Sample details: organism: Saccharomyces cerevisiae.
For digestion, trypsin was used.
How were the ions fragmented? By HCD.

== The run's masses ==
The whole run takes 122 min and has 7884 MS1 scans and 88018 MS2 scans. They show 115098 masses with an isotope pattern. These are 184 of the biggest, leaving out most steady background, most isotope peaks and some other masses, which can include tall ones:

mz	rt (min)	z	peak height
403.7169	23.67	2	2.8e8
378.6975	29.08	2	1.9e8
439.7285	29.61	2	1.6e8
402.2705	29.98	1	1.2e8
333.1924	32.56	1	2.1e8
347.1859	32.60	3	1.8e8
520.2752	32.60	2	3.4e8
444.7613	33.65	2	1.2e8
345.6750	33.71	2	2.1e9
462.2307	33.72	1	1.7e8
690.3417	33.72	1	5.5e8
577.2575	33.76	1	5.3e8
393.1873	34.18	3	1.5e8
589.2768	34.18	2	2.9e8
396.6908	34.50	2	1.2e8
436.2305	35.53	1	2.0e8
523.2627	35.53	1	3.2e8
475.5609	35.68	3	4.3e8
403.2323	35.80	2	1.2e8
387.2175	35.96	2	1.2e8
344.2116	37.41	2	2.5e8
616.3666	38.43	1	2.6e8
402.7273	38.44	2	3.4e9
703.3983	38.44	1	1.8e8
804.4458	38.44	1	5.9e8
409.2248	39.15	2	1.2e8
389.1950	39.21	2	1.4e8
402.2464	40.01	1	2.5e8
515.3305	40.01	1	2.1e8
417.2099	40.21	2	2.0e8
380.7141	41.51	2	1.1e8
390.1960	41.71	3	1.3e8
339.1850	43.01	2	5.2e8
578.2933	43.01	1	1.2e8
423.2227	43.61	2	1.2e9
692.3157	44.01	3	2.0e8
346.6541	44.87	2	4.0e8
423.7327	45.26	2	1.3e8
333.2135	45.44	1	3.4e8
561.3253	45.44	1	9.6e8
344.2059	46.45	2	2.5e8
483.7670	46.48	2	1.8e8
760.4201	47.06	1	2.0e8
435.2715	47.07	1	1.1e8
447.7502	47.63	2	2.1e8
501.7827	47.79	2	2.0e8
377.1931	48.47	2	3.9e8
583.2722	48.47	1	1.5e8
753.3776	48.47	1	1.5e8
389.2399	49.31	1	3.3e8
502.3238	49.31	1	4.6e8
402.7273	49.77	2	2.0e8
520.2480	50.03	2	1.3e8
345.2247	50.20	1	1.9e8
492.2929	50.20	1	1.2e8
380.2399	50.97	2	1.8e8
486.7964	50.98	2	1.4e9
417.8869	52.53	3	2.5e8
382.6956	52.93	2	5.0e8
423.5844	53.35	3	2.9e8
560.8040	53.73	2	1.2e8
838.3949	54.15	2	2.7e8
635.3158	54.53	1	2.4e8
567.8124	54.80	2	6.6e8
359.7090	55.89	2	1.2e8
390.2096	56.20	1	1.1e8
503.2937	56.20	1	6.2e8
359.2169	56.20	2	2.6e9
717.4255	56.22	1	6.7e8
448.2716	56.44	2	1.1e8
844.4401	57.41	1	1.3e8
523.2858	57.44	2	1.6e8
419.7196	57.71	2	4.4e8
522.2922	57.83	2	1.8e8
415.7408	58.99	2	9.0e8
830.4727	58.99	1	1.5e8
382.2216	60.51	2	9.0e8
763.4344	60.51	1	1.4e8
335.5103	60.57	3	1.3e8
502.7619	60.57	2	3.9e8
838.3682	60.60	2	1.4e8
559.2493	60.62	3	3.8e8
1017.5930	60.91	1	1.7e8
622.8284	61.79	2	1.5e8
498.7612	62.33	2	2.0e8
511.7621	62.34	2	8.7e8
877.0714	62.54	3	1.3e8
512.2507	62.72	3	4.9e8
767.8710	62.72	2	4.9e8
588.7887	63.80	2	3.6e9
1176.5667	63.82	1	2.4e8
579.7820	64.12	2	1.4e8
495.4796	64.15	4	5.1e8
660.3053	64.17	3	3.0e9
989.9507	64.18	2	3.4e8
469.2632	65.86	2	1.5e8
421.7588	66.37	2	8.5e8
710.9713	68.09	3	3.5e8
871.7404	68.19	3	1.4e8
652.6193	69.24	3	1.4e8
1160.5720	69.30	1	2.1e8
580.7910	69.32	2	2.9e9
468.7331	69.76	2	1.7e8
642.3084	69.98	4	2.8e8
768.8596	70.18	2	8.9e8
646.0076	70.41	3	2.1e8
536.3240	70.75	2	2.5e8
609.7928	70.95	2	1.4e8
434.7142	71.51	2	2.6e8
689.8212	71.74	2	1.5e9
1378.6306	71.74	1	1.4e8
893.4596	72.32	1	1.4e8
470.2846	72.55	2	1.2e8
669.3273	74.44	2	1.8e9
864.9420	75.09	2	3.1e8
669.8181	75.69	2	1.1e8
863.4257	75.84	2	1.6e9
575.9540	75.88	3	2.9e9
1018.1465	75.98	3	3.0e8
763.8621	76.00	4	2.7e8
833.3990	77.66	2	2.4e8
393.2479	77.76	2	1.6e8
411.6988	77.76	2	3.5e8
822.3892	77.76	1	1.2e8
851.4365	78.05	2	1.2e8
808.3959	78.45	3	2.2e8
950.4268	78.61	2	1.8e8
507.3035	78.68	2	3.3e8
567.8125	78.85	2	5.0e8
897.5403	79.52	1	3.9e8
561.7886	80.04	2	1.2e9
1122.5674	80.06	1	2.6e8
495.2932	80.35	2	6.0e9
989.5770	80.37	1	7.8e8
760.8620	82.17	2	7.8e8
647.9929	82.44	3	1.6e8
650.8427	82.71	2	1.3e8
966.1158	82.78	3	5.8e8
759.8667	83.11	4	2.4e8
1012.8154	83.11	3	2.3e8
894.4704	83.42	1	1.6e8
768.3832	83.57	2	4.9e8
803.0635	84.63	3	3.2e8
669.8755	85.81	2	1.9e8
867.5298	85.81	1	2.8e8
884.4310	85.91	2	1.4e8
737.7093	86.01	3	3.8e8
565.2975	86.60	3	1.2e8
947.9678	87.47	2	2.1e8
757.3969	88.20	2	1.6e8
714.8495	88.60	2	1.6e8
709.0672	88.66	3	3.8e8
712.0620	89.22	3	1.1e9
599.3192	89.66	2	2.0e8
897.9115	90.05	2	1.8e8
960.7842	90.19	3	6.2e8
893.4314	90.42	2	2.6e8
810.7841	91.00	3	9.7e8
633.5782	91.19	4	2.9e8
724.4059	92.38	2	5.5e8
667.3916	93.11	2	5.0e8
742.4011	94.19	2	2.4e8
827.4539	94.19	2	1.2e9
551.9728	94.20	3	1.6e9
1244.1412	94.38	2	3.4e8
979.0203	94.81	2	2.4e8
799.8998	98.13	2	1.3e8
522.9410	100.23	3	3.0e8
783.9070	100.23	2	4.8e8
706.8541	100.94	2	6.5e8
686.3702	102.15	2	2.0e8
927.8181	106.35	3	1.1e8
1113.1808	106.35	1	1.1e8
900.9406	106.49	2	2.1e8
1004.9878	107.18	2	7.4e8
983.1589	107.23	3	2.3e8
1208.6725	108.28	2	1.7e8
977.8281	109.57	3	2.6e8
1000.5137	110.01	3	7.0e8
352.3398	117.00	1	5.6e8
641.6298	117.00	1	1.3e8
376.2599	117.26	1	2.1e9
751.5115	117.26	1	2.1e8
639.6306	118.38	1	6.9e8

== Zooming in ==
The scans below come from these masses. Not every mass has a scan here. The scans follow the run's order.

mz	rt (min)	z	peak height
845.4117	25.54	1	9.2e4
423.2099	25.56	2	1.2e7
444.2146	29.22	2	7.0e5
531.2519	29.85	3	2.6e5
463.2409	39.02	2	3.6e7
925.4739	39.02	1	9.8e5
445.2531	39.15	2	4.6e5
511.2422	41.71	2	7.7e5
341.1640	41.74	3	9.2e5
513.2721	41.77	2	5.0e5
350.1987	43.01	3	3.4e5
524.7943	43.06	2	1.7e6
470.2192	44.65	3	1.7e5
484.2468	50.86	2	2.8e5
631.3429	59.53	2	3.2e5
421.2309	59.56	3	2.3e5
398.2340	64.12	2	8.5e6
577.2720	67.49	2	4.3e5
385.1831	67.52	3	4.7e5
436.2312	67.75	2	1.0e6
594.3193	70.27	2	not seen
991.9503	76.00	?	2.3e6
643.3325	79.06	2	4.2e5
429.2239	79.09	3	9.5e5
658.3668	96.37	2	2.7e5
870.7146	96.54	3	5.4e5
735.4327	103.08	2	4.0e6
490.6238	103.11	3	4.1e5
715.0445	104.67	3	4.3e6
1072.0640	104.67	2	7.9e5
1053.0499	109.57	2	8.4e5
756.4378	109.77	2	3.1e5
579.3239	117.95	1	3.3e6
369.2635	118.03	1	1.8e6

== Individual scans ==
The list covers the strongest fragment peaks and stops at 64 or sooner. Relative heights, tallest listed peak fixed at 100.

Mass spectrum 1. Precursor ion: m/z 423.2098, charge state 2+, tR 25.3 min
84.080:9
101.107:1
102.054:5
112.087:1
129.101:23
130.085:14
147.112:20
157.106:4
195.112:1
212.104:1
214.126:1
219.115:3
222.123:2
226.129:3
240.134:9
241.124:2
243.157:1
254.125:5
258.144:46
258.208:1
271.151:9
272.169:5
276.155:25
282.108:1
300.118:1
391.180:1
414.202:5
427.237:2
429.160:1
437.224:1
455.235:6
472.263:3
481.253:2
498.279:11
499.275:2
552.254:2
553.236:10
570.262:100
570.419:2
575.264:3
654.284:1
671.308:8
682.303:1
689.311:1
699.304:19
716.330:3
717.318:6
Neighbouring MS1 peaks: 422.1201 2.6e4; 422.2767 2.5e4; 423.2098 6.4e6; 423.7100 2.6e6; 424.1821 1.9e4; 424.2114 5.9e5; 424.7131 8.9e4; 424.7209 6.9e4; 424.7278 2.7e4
Assignments:
  147.112 y1 +K
  276.155 y2 +E
  391.180 y3 +D
  575.264 y5 +PS
  689.311 y6 +N
  271.151 b2 +RN
  455.235 b4 +PS
  570.262 b5 +D
  699.304 b6 +E
  129.101 y1-H2O
  130.085 y1-NH3
  258.144 y2-H2O
  254.125 b2-NH3
  437.224 b4-H2O
  219.115 b4-H2O++
  552.254 b5-H2O
  553.236 b5-NH3
  243.157 a2
  427.237 a4
  671.308 a6
  414.202 p-H2O++
  212.104 int(NP)
  282.108 int(PSD-H2O)
  300.118 int(PSD)
  429.160 int(PSDE)
  84.080 imm(K-NH3)
  101.107 imm(K)
  102.054 imm(E)
  112.087 imm(R-NH3)
Matches:
1. RNPSDEK: 98%

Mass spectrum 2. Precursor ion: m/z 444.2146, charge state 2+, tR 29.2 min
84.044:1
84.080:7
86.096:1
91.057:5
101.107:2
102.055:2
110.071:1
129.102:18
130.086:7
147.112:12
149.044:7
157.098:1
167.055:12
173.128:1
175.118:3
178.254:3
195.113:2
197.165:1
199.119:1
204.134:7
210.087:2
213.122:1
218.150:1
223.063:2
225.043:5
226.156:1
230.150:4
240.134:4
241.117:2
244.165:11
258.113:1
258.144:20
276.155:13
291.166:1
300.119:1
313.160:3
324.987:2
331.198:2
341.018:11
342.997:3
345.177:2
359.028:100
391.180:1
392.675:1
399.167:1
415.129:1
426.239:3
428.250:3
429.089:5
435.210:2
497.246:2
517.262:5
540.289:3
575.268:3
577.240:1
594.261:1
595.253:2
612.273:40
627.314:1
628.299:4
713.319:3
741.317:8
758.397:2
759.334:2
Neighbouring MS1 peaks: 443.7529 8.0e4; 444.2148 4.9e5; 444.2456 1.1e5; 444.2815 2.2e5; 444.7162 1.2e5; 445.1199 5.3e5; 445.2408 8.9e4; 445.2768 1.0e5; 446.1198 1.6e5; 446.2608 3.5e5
Compared with scan 1, the neutral mass is about 42.01 Da heavier. The peaks in common include scan 1's y1, y2, y3 and y5. Moved by the same mass: that scan's b2 to 313.160, b4 to 497.246, b5 to 612.273, b6 to 741.317.
Assignments:
  147.112 y1 +K
  276.155 y2 +E
  391.180 y3 +D
  575.268 y5 +PS
  199.119 b1 +[Acetyl]-R
  313.160 b2 +N
  497.246 b4 +PS
  612.273 b5 +D
  741.317 b6 +E
  129.102 y1-H2O
  130.086 y1-NH3
  258.144 y2-H2O
  594.261 b5-H2O
  595.253 b5-NH3
  713.319 a6
  435.210 p-H2O++
  300.119 int(PSD)
  84.044 imm(E-H2O)
  84.080 imm(K-NH3)
  101.107 imm(K)
  102.055 imm(E)
Matches:
1. [Acetyl]-RNPSDEK: 85%

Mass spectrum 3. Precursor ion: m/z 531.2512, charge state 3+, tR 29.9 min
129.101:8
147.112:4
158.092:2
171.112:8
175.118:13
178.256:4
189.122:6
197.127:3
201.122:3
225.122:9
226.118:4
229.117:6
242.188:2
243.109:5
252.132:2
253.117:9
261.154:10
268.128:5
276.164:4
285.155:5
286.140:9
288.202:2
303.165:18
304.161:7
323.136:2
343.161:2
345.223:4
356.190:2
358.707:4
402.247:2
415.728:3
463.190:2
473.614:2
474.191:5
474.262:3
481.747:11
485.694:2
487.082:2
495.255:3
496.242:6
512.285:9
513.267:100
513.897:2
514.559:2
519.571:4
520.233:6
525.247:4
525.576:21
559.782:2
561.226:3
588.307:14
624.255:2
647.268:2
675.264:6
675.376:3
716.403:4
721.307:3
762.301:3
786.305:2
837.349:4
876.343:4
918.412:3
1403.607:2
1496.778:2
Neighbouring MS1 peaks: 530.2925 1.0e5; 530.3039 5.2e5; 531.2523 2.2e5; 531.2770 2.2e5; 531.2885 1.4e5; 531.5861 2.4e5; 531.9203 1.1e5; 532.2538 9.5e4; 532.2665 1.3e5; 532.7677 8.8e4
Assignments:
  175.118 y1 +R
  288.202 y2 +I
  345.223 y3 +G
  474.262 y4 +E
  588.307 y5 +N
  716.403 y6 +K
  358.707 y6++
  415.728 y7++ +N
  559.782 y10++ +SNS
  474.191 b4
  561.226 b5 +S
  675.264 b6 +N
  762.301 b7 +S
  876.343 b8 +N
  624.255 b11++ +KNE
  158.092 y1-NH3
  286.140 y5-NH3++
  647.268 a6
  525.247 p-H2O+++
  525.576 p-NH3+++
Matches:
1. RSDDSNSNKNEGIR: 99%

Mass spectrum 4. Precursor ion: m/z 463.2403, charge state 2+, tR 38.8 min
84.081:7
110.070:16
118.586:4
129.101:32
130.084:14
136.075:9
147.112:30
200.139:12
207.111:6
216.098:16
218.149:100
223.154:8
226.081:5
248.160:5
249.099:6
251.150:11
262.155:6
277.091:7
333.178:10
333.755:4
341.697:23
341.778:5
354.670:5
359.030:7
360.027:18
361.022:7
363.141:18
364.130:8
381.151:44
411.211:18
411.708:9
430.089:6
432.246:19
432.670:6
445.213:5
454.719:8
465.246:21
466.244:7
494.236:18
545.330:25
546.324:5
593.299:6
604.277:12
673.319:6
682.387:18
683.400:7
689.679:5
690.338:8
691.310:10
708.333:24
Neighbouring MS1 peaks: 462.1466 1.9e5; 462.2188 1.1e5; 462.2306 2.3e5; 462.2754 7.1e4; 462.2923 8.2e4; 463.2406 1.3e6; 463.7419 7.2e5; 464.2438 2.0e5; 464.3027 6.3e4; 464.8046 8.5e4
Assignments:
  147.112 y1 +K
  218.149 y2 +A
  333.178 y3 +D
  432.246 y4 +V
  545.330 y5 +I
  682.387 y6 +H
  341.697 y6++
  381.151 b3 +NEH
  494.236 b4 +I
  593.299 b5 +V
  708.333 b6 +D
  354.670 b6++
  129.101 y1-H2O
  130.084 y1-NH3
  200.139 y2-H2O
  226.081 b2-H2O
  363.141 b3-H2O
  364.130 b3-NH3
  691.310 b6-NH3
  216.098 a2
  466.244 a4
  223.154 int(HI-CO)
  251.150 int(HI)
  465.246 int(HIVD)
  84.081 imm(K-NH3)
  110.070 imm(H)
Matches:
1. NEHIVDAK: 99%

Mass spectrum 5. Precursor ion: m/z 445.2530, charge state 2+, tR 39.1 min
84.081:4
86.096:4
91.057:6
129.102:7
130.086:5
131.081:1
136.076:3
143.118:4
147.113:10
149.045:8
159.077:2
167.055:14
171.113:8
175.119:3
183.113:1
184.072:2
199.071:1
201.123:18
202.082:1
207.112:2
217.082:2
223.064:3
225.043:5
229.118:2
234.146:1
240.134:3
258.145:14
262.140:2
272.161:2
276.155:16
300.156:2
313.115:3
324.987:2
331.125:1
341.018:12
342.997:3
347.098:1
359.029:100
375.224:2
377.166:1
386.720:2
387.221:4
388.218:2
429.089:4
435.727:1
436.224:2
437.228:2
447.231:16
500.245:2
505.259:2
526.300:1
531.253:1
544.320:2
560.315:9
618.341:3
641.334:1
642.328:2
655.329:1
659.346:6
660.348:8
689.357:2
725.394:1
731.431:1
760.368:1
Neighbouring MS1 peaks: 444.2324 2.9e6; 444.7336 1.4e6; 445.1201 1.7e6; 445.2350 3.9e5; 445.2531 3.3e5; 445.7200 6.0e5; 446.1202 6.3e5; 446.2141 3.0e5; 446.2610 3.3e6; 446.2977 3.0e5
Assignments:
  147.113 y1 +K
  262.140 y2 +D
  377.166 y3 +D
  505.259 y4 +K
  618.341 y5 +I
  731.431 y6 +I
  159.077 b2 +SA
  272.161 b3 +I
  129.102 y1-H2O
  130.086 y1-NH3
  131.081 a2
  84.081 imm(K-NH3)
  86.096 imm(L/I)
Matches:
1. SAIIKDDK: 80%
2. VTAIDKDK: 10%
The fragments do not clearly separate these candidates.

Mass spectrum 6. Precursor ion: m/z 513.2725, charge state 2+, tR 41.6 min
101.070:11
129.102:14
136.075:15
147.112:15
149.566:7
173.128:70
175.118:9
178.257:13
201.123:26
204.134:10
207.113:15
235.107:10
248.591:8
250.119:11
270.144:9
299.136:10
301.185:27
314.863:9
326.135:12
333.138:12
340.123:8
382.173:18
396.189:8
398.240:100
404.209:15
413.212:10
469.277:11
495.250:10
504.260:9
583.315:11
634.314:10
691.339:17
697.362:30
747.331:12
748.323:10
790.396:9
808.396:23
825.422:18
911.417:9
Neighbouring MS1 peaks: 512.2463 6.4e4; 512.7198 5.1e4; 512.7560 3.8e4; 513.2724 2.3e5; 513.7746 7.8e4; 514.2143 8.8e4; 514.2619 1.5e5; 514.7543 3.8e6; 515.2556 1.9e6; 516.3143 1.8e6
Assignments:
  147.112 y1 +K
  204.134 y2 +G
  301.185 y3 +P
  398.240 y4 +P
  469.277 y5 +A
  583.315 y6 +N
  697.362 y7 +N
  825.422 y8 +Q
  413.212 y8++
  201.123 b2 +SL
  129.102 y1-H2O
  808.396 y8-NH3
  173.128 a2
  504.260 p-H2O++
  101.070 imm(Q)
Matches:
1. SLQNNAPPGK: 99%

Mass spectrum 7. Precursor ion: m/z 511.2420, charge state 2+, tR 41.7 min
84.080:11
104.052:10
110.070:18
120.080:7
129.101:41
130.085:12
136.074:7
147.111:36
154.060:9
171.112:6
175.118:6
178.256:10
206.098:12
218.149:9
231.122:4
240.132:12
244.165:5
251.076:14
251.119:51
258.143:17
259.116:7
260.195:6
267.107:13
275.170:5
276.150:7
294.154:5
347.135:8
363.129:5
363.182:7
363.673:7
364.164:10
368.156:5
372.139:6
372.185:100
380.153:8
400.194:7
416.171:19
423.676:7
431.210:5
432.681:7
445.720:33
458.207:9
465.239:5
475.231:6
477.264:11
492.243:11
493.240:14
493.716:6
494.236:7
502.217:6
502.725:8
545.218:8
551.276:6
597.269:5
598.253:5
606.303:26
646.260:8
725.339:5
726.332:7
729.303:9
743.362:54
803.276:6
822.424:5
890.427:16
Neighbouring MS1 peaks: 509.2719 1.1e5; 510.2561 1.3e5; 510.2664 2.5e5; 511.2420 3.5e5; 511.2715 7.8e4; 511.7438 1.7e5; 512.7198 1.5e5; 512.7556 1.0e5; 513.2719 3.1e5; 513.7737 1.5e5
Assignments:
  147.111 y1 +K
  275.170 y2 +Q
  477.264 y4 +TT
  606.303 y5 +E
  743.362 y6 +H
  372.185 y6++
  890.427 y7 +F
  445.720 y7++
  416.171 b3 +MFH
  545.218 b4 +E
  646.260 b5 +T
  129.101 y1-H2O
  130.085 y1-NH3
  258.143 y2-NH3
  726.332 y6-NH3
  363.182 y6-H2O++
  363.673 y6-NH3++
  729.303 b6-H2O
  251.119 a2
  502.725 p-NH3++
  267.107 int(HE)
  368.156 int(HET)
  84.080 imm(K-NH3)
  104.052 imm(M)
  110.070 imm(H)
  120.080 imm(F)
Matches:
1. MFHETTQK: 99%

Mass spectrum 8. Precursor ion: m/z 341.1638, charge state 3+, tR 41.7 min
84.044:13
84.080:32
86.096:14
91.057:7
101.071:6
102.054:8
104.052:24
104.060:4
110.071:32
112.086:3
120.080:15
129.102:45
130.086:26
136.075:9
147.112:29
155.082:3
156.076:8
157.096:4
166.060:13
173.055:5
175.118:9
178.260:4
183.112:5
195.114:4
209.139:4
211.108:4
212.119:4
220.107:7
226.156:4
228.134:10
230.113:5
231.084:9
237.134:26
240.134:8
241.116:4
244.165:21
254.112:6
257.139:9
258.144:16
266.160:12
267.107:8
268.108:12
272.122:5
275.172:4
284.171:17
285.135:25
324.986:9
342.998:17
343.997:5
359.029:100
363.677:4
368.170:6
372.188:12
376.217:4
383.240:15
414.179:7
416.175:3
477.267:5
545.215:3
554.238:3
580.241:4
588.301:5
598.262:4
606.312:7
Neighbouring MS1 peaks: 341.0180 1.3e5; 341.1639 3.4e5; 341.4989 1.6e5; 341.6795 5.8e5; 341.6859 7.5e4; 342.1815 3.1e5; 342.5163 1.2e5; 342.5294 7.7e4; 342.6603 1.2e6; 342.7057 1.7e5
Same neutral mass as scan 7, in a different charge state and at about the same time. Shared peaks include that scan's b3, b4, y1, y2, y4, y5 and y6++.
Assignments:
  147.112 y1 +K
  275.172 y2 +Q
  376.217 y3 +T
  477.267 y4 +T
  606.312 y5 +E
  372.188 y6++ +H
  416.175 b3 +MFH
  545.215 b4 +E
  129.102 y1-H2O
  130.086 y1-NH3
  258.144 y2-NH3
  588.301 y5-H2O
  363.677 y6-NH3++
  414.179 int(FHE)
  84.044 imm(E-H2O)
  84.080 imm(K-NH3)
  101.071 imm(Q)
  102.054 imm(E)
  104.052 imm(M)
  110.071 imm(H)
  120.080 imm(F)
Matches:
1. MFHETTQK: 99%

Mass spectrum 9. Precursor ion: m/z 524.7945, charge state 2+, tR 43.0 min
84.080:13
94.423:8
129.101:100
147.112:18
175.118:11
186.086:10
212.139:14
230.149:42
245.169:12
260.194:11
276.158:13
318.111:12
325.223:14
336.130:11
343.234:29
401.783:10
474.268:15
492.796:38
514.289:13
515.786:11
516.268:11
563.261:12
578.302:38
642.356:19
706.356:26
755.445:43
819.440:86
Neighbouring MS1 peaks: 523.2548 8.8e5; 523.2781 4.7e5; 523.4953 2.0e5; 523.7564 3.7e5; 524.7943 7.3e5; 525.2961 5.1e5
Assignments:
  147.112 y1 +K
  578.302 y5
  706.356 y6 +Q
  819.440 y7 +L
  474.268 y8++ +K
  230.149 b2 +TK
  343.234 b3 +L
  129.101 y1-H2O
  642.356 y6-CH4SO
  755.445 y7-CH4SO
  212.139 b2-H2O
  325.223 b3-H2O
  492.796 p-CH4SO++
  515.786 p-H2O++
  186.086 int(QG)
  84.080 imm(K-NH3)
Matches:
1. TKLQGM[Oxidation]LNK: 90%

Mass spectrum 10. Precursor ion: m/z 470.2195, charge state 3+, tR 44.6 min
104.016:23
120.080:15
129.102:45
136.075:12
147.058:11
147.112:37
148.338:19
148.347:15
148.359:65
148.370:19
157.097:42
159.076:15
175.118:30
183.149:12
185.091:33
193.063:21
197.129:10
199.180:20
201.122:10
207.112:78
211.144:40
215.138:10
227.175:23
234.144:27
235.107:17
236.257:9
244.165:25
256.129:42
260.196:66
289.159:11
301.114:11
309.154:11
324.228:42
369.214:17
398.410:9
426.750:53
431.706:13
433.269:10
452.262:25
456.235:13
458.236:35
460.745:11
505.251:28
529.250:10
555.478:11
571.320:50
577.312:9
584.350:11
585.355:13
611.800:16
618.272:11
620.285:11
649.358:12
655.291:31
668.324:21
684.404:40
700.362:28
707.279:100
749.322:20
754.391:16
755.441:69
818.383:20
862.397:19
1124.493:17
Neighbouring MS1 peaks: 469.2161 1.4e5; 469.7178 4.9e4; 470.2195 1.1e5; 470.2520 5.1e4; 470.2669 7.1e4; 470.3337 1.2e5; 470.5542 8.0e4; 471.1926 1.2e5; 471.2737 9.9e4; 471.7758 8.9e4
Assignments:
  175.118 y1 +R
  289.159 y2 +N
  862.397 y7
  431.706 y7++
  1124.493 y9 +DF
  655.291 y11++ +GQ
  157.097 b2 +VG
  618.272 y10-NH3++
  129.102 a2
  120.080 imm(F)
Matches:
1. VGQDFSDNKENR: 99%

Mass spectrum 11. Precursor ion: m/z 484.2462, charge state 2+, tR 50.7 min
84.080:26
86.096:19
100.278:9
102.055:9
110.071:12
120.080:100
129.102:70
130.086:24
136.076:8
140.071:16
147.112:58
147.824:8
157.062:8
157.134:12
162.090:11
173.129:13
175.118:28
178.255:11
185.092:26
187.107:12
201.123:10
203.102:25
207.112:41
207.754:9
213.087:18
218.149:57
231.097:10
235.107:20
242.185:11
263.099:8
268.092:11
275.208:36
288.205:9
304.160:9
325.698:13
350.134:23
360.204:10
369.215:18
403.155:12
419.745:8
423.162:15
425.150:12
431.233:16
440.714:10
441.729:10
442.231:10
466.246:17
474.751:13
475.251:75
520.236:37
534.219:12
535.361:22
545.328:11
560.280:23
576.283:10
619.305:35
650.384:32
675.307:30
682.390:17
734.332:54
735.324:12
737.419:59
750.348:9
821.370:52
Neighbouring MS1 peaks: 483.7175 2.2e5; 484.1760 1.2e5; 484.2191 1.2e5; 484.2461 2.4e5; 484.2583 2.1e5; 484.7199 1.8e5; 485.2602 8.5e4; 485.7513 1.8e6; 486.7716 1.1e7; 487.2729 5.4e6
Against scan 4, the neutral mass is about 42.01 Da heavier. The peaks in common include scan 4's y1, y2, y5 and y6. Shifted by that mass: scan 4's b3 to 423.162, b6 to 750.348.
Assignments:
  147.112 y1 +K
  218.149 y2 +A
  545.328 y5 +IVD
  682.390 y6 +H
  157.062 b1 +[Acetyl]-N
  423.162 b3 +EH
  750.348 b6 +IVD
  821.370 b7 +A
  129.102 y1-H2O
  130.086 y1-NH3
  201.123 y2-NH3
  268.092 b2-H2O
  84.080 imm(K-NH3)
  86.096 imm(L/I)
  102.055 imm(E)
  110.071 imm(H)
Matches:
1. [Acetyl]-NEHIVDAK: 85%

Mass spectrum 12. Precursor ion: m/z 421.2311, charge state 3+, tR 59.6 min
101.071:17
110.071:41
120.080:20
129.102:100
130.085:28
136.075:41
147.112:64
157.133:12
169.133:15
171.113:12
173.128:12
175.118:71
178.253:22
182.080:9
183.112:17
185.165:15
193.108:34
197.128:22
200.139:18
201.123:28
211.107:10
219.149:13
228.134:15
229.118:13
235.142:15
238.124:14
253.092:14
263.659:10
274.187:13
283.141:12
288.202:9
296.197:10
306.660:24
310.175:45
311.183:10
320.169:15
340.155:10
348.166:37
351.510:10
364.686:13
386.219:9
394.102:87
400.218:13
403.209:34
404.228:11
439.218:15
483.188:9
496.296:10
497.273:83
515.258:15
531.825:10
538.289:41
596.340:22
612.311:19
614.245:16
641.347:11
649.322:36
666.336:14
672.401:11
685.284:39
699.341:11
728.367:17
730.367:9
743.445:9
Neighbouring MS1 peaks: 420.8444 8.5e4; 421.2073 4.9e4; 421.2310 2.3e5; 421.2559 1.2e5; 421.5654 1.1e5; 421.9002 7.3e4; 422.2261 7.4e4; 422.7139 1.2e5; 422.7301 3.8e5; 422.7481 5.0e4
Assignments:
  147.112 y1 +K
  310.175 y2 +Y
  439.218 y3 +E
  538.289 y4 +V
  666.336 y5 +Q
  497.273 b5
  596.340 b6 +V
  129.102 y1-H2O
  130.085 y1-NH3
  211.107 y3-H2O++
  649.322 y5-NH3
  283.141 b3-H2O
  296.197 int(PVV)
  101.071 imm(Q)
  136.075 imm(Y)
Matches:
1. DGKPVVQVEYK: 99%

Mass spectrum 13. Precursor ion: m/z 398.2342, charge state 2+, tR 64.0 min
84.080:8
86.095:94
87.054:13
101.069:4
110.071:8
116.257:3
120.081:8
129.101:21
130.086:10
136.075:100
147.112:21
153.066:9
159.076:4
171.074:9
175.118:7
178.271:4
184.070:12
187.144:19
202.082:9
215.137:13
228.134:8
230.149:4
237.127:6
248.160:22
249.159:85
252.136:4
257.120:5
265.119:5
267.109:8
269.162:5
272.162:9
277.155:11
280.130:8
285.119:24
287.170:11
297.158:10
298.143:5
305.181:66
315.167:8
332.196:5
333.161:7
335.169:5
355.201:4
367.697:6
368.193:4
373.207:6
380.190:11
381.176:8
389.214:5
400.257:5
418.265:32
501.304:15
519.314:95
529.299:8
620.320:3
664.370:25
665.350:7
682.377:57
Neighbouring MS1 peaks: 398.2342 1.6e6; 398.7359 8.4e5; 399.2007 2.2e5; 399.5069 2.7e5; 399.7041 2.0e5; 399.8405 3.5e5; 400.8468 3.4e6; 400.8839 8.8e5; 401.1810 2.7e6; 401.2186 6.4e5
Assignments:
  147.112 y1 +K
  248.160 y2 +T
  305.181 y3 +G
  418.265 y4 +L
  519.314 y5 +T
  682.377 y6 +Y
  277.155 b2 +LY
  129.101 y1-H2O
  130.086 y1-NH3
  230.149 y2-H2O
  287.170 y3-H2O
  400.257 y4-H2O
  501.304 y5-H2O
  664.370 y6-H2O
  665.350 y6-NH3
  249.159 a2
  159.076 int(GT)
  187.144 int(TL-CO)
  215.137 int(TL)
  265.119 int(YT)
  272.162 int(TLG)
  373.207 int(TLGT)
  84.080 imm(K-NH3)
  86.095 imm(L/I)
  136.075 imm(Y)
Matches:
1. LYTLGTK: 99%

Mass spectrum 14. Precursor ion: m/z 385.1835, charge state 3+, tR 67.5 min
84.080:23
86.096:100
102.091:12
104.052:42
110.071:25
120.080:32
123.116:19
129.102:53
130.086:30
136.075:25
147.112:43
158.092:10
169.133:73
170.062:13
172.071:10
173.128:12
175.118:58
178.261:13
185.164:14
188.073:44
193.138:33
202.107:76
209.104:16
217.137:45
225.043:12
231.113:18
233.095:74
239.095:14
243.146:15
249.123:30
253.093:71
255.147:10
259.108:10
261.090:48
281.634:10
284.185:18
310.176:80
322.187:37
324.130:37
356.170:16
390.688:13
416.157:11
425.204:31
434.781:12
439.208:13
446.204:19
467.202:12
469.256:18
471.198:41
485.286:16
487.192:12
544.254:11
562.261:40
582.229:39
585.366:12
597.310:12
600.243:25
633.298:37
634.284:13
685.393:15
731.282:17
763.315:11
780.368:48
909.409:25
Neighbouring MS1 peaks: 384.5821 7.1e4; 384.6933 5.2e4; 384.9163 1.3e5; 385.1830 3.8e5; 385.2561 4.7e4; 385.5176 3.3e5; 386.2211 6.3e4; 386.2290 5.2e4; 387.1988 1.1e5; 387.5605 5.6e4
Assignments:
  147.112 y1 +K
  310.176 y2 +Y
  425.204 y3 +D
  562.261 y4 +H
  281.634 y4++
  633.298 y5 +A
  780.368 y6 +F
  390.688 y6++
  909.409 y7 +E
  129.102 y1-H2O
  130.086 y1-NH3
  544.254 y4-H2O
  446.204 y7-H2O++
  217.137 a2
  324.130 int(AHD)
  356.170 int(FAH)
  416.157 int(HDY)
  471.198 int(FAHD)
  487.192 int(AHDY)
  84.080 imm(K-NH3)
  86.096 imm(L/I)
  104.052 imm(M)
  110.071 imm(H)
  120.080 imm(F)
  136.075 imm(Y)
Matches:
1. IMEFAHDYK: 99%

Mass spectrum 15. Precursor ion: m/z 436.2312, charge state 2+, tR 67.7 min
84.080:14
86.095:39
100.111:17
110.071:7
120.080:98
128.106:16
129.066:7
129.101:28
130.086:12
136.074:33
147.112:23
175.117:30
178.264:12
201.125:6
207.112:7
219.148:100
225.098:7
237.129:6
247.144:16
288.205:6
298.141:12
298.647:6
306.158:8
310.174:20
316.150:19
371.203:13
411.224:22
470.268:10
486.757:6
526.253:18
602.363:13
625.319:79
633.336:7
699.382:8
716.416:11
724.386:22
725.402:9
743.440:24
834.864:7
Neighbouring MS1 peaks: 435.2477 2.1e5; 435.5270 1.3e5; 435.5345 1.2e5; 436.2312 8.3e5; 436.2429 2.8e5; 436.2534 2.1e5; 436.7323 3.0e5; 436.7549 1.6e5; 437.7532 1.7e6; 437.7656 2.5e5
Assignments:
  147.112 y1 +K
  310.174 y2 +Y
  411.224 y3 +T
  526.253 y4 +D
  625.319 y5 +V
  724.386 y6 +V
  247.144 b2 +FV
  129.101 y1-H2O
  130.086 y1-NH3
  219.148 a2
  298.141 int(VDT-H2O)
  316.150 int(VDT)
  84.080 imm(K-NH3)
  120.080 imm(F)
  136.074 imm(Y)
Matches:
1. FVVDTYK: 99%

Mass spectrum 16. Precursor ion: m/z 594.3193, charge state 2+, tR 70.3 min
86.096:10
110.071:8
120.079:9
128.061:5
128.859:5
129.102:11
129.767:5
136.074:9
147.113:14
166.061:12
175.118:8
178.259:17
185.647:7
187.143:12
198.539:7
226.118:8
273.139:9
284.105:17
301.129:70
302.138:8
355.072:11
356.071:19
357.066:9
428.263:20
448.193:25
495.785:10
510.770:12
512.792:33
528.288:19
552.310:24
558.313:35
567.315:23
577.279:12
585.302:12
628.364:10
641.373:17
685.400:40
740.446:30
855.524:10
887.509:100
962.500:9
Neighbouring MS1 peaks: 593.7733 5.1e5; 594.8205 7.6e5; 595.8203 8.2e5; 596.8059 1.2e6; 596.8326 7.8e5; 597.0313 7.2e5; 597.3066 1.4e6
Assignments:
  175.118 y1 +R
  528.288 y4 +QQP
  641.373 y5 +I
  740.446 y6 +V
  887.509 y7 +F
  512.792 y8++ +H
  301.129 b2 +YH
  448.193 b3 +F
  226.118 int(QP)
  86.096 imm(L/I)
  110.071 imm(H)
  120.079 imm(F)
  136.074 imm(Y)
Matches:
1. YHFVIQQPR: 99%

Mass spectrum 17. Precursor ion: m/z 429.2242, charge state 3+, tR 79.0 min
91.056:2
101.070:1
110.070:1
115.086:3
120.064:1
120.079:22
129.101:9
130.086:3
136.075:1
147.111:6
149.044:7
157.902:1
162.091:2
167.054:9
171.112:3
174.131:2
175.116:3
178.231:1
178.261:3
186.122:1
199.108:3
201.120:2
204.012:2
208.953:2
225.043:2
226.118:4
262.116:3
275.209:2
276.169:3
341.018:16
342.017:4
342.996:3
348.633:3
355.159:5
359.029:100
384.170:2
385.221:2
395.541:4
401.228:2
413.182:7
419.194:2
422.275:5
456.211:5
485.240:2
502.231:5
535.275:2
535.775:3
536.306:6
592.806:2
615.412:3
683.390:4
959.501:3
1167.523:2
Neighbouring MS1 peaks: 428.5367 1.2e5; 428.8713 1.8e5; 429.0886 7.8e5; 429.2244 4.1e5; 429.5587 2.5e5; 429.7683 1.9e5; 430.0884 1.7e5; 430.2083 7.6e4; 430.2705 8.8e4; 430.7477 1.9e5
Assignments:
  147.111 y1 +K
  275.209 y2 +K
  422.275 y3 +F
  683.390 y5 +FN
  959.501 y7 +EF
  592.806 y9++ +PQ
  395.541 y9+++
  199.108 b2 +TP
  456.211 b4 +QE
  129.101 y1-H2O
  130.086 y1-NH3
  535.275 y8-H2O++
  535.775 y8-NH3++
  171.112 a2
  502.231 int(PQEF)
  101.070 imm(Q)
  120.079 imm(F)
Matches:
1. TPQEFFNFKK: 99%

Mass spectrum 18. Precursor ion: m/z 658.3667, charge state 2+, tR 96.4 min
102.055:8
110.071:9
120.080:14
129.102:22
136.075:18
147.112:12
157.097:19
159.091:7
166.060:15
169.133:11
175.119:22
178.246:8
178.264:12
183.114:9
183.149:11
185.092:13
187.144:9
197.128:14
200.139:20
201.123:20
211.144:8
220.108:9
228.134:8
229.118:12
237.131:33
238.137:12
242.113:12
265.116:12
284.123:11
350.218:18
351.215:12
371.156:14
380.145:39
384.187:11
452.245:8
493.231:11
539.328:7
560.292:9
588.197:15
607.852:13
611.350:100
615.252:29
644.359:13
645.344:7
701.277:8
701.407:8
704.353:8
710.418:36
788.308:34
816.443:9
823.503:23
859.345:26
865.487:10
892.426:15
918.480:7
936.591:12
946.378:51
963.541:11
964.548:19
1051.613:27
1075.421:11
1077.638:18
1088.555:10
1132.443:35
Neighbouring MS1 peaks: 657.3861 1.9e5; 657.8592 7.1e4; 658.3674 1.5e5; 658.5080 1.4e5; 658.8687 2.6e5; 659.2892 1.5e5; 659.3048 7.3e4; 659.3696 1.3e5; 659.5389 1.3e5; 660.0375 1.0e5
Assignments:
  175.119 y1 +R
  611.350 y5
  710.418 y6 +V
  823.503 y7 +L
  936.591 y8 +L
  1051.613 y9 +D
  265.116 b2 +TY
  380.145 b3 +D
  493.231 b4 +L
  384.187 y3-NH3
  102.055 imm(E)
  136.075 imm(Y)
Matches:
1. TYDLLVPLPER: 99%

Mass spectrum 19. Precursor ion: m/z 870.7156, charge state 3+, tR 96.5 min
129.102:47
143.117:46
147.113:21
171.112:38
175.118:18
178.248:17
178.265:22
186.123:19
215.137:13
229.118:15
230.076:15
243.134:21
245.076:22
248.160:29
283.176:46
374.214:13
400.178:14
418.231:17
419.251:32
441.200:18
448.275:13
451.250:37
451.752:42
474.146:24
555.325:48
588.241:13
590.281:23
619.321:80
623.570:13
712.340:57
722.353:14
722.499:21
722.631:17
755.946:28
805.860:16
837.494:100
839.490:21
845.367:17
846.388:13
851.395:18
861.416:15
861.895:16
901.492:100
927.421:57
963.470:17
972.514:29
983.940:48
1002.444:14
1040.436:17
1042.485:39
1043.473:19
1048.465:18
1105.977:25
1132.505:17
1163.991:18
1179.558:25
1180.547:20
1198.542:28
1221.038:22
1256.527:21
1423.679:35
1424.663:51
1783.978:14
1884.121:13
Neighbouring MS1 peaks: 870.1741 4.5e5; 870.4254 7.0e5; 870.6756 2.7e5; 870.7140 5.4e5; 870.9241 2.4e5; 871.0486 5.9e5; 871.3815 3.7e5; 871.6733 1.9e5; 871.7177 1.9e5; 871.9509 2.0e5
Assignments:
  147.113 y1 +K
  248.160 y2 +T
  448.275 y4 +SL
  1042.485 y9
  1179.558 y10 +H
  590.281 y10++
  1423.679 y12 +PF
  712.340 y12++
  927.421 y16++
  983.940 y17++ +I
  1048.465 y18++ +E
  1105.977 y19++ +D
  171.112 b2 +VA
  400.178 b4 +ND
  129.102 y1-H2O
  143.117 a2
  474.146 int(NDDE)
Matches:
1. VANDDEIDEADPFHDFNSMSLTK: 99%

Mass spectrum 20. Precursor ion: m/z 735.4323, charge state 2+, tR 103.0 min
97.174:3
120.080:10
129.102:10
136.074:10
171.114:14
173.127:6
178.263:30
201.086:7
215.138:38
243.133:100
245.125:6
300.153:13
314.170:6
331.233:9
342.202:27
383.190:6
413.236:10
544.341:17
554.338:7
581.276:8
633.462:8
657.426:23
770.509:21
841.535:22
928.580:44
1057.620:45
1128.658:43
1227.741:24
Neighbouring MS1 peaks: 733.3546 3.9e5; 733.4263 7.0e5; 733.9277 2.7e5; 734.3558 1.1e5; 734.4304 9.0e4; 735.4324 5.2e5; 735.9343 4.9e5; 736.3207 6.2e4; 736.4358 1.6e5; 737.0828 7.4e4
Assignments:
  331.233 y3 +LAK
  544.341 y5 +NV
  657.426 y6 +I
  770.509 y7 +I
  928.580 y9 +SA
  1057.620 y10 +E
  1128.658 y11 +A
  243.133 b2 +LE
  342.202 b3 +V
  413.236 b4 +A
  129.102 y1-H2O
  215.138 a2
  171.114 int(VA)
  201.086 int(AE)
  300.153 int(EVA)
Matches:
1. LEVAESAIINVLAK: 99%

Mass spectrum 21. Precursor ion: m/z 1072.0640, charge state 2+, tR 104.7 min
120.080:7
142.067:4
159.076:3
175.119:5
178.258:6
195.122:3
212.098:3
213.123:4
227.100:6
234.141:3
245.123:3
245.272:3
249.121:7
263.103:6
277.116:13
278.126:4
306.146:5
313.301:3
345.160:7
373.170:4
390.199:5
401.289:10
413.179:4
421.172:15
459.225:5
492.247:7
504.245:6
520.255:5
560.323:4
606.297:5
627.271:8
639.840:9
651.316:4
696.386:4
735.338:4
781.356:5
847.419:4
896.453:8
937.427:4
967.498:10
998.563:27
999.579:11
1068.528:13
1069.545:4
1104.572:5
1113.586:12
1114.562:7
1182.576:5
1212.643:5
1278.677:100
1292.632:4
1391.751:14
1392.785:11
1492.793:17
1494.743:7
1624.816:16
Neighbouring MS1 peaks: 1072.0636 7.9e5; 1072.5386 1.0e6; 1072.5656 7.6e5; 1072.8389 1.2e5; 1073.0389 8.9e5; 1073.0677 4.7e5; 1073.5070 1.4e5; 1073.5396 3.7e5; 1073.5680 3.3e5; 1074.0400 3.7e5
Assignments:
  175.119 y1 +R
  401.289 y3 +LI
  896.453 y7
  967.498 y8 +A
  1068.528 y9 +T
  1278.677 y11 +PI
  639.840 y11++
  1391.751 y12 +L
  696.386 y12++
  1492.793 y13 +T
  277.116 b2 +FE
  390.199 b3 +L
  504.245 b4 +N
  651.316 b5 +F
  735.338 b6-NH3
  847.419 b7-H2O
  249.121 a2
  120.080 imm(F)
Matches:
1. FELNFTLPITAHENDLIR: 99%

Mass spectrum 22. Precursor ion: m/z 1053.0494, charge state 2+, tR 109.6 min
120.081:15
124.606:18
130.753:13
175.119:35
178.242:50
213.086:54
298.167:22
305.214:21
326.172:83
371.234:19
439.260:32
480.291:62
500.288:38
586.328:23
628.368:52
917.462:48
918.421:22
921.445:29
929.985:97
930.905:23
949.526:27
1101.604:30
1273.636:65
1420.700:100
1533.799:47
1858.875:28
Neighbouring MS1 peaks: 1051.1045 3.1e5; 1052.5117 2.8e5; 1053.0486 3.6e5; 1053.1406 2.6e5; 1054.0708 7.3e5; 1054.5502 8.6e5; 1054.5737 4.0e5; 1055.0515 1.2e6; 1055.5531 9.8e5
Assignments:
  175.119 y1 +R
  500.288 y4 +PID
  628.368 y5 +K
  917.462 y8 +SSD
  1101.604 y10 +AI
  1273.636 y12 +GD
  1420.700 y13 +F
  1533.799 y14 +L
  929.985 y17++ +PDI
  213.086 int(PD)
  326.172 int(PDI)
  120.081 imm(F)
Matches:
1. FVPDILFGDAISSDKPIDR: 99%

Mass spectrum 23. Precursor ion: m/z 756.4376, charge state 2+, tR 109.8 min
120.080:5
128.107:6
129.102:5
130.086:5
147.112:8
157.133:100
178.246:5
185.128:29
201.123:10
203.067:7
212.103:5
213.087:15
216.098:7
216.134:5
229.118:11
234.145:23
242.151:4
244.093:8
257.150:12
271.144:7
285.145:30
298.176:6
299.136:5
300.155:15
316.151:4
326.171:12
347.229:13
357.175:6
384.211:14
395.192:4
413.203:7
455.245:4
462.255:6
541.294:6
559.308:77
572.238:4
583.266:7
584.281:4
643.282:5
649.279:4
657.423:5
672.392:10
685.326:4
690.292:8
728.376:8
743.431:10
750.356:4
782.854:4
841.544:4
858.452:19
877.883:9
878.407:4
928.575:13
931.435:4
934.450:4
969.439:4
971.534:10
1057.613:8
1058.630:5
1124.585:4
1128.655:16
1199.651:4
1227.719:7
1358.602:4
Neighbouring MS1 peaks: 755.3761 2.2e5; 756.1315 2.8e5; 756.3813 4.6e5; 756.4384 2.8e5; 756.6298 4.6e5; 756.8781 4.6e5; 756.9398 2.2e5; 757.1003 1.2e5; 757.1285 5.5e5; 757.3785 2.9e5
Relative to scan 20, this peptide measures about 42.01 Da heavier. Shared peaks include scan 20's y6, y9, y10 and y11. Shifted by that mass: scan 20's b2 to 285.145, b3 to 384.211, b4 to 455.245.
Assignments:
  147.112 y1 +K
  657.423 y6
  841.544 y8 +AI
  928.575 y9 +S
  1057.613 y10 +E
  1128.655 y11 +A
  1227.719 y12 +V
  285.145 b2 +[Acetyl]-LE
  384.211 b3 +V
  455.245 b4 +A
  584.281 b5 +E
  129.102 y1-H2O
  130.086 y1-NH3
  201.123 y2-NH3
  128.107 a1
  257.150 a2
  300.155 int(EVA)
Matches:
1. [Acetyl]-LEVAESAIINVLAK: 85%

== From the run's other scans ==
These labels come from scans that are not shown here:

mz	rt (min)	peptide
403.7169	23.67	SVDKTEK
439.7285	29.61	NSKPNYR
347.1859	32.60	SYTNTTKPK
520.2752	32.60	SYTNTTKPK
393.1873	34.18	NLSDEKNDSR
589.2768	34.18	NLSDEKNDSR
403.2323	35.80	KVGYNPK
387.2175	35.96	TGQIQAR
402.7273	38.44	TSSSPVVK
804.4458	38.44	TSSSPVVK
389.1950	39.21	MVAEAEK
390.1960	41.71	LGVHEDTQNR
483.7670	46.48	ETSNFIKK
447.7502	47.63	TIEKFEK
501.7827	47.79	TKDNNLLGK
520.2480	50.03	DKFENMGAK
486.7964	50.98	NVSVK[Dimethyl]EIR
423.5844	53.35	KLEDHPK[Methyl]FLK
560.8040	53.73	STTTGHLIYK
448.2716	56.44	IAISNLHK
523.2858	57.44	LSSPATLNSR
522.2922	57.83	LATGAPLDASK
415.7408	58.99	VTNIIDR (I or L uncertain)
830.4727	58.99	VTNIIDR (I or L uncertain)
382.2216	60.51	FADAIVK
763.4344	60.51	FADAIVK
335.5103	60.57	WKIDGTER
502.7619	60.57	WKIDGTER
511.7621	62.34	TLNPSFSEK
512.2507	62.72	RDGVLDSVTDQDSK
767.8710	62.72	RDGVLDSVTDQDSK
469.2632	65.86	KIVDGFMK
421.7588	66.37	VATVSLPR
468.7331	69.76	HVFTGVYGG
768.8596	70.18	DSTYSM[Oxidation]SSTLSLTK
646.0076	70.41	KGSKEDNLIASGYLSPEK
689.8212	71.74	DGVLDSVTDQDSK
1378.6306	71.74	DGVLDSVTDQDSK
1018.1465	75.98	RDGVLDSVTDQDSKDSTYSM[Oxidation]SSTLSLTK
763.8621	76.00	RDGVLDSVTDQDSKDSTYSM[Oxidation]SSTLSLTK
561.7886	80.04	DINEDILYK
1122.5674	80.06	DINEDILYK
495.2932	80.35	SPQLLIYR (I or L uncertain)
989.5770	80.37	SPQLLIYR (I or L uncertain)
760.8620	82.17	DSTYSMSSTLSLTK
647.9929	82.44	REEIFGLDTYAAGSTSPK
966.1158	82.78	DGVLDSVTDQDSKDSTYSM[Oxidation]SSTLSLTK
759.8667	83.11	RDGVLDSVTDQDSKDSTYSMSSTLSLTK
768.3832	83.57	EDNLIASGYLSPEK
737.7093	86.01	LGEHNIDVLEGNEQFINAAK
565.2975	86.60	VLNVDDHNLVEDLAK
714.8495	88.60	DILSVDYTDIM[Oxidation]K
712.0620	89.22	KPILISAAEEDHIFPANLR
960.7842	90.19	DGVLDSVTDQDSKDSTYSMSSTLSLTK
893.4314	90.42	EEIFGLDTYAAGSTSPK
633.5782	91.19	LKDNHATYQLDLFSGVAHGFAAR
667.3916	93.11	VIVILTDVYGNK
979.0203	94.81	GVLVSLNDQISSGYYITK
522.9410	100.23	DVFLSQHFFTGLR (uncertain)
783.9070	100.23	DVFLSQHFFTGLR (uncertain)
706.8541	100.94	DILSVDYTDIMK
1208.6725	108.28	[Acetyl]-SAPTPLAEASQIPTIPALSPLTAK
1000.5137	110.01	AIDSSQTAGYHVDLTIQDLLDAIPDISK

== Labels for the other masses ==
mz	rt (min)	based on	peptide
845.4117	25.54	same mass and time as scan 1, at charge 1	RNPSDEK
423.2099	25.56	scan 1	RNPSDEK
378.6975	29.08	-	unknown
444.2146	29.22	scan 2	[Acetyl]-RNPSDEK
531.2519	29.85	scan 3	RSDDSNSNKNEGIR
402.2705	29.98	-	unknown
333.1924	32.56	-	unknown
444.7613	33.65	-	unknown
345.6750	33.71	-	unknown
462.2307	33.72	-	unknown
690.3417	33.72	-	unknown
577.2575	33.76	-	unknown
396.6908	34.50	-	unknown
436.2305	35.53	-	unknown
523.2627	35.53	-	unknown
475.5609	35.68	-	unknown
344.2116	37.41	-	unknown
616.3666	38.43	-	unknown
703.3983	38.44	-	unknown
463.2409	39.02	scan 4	NEHIVDAK
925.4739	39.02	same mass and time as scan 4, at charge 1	NEHIVDAK
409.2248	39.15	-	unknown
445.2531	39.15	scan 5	SAIIKDDK (uncertain)
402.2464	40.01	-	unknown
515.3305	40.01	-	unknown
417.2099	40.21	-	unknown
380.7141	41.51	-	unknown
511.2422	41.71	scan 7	MFHETTQK
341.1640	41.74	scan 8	MFHETTQK
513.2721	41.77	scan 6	SLQNNAPPGK
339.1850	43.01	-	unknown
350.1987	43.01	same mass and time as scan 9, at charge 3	TKLQGM[Oxidation]LNK
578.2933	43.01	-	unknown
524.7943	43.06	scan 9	TKLQGM[Oxidation]LNK
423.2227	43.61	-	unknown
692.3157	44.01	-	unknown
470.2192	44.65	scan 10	VGQDFSDNKENR
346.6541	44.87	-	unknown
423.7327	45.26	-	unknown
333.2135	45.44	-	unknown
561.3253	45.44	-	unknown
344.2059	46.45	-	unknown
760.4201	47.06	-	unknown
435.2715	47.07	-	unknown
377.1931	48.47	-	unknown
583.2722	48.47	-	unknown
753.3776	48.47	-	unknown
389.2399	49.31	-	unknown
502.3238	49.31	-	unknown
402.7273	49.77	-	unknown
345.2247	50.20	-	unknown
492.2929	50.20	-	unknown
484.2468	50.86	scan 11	[Acetyl]-NEHIVDAK
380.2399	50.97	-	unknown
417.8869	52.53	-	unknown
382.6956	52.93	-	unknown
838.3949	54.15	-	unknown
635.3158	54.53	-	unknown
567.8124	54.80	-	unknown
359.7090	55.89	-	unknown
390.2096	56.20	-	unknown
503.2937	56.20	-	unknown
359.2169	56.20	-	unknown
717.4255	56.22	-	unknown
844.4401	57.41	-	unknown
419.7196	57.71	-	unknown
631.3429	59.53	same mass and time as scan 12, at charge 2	DGKPVVQVEYK
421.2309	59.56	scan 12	DGKPVVQVEYK
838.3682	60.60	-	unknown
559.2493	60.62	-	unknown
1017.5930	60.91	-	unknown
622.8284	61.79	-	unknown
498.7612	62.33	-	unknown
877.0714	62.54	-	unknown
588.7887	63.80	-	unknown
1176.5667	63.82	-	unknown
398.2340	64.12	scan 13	LYTLGTK
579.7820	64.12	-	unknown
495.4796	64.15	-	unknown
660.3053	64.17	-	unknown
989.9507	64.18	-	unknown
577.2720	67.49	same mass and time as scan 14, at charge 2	IMEFAHDYK
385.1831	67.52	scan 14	IMEFAHDYK
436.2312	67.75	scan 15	FVVDTYK
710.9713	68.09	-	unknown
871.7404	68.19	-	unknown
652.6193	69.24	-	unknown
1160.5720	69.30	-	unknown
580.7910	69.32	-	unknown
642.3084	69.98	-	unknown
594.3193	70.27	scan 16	YHFVIQQPR
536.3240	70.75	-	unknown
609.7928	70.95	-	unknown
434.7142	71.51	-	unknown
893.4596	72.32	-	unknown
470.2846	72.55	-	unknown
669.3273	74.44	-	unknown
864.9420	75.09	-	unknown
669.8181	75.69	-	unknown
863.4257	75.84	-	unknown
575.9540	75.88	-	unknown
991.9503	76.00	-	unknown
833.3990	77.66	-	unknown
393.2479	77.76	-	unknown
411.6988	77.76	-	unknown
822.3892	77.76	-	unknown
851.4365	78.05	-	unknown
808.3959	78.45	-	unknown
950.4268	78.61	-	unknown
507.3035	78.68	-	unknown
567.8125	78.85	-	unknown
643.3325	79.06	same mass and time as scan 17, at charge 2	TPQEFFNFKK
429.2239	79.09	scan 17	TPQEFFNFKK
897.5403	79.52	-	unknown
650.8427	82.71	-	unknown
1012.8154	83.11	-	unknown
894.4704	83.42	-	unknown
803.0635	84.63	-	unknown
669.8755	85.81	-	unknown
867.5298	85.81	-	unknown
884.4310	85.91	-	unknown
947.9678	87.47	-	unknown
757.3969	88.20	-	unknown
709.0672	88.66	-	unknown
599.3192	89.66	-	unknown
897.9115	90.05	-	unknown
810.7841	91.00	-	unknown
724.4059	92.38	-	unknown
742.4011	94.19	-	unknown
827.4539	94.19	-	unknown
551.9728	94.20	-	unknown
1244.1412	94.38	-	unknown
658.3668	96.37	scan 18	TYDLLVPLPER
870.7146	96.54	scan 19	VANDDEIDEADPFHDFNSMSLTK
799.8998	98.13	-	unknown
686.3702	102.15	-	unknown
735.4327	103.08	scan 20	LEVAESAIINVLAK
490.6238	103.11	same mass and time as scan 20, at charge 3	LEVAESAIINVLAK
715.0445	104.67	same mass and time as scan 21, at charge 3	FELNFTLPITAHENDLIR
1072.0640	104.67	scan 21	FELNFTLPITAHENDLIR
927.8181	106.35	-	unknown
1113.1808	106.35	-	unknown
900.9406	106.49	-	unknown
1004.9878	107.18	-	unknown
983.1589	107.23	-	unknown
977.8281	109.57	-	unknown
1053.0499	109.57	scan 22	FVPDILFGDAISSDKPIDR
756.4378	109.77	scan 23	[Acetyl]-LEVAESAIINVLAK
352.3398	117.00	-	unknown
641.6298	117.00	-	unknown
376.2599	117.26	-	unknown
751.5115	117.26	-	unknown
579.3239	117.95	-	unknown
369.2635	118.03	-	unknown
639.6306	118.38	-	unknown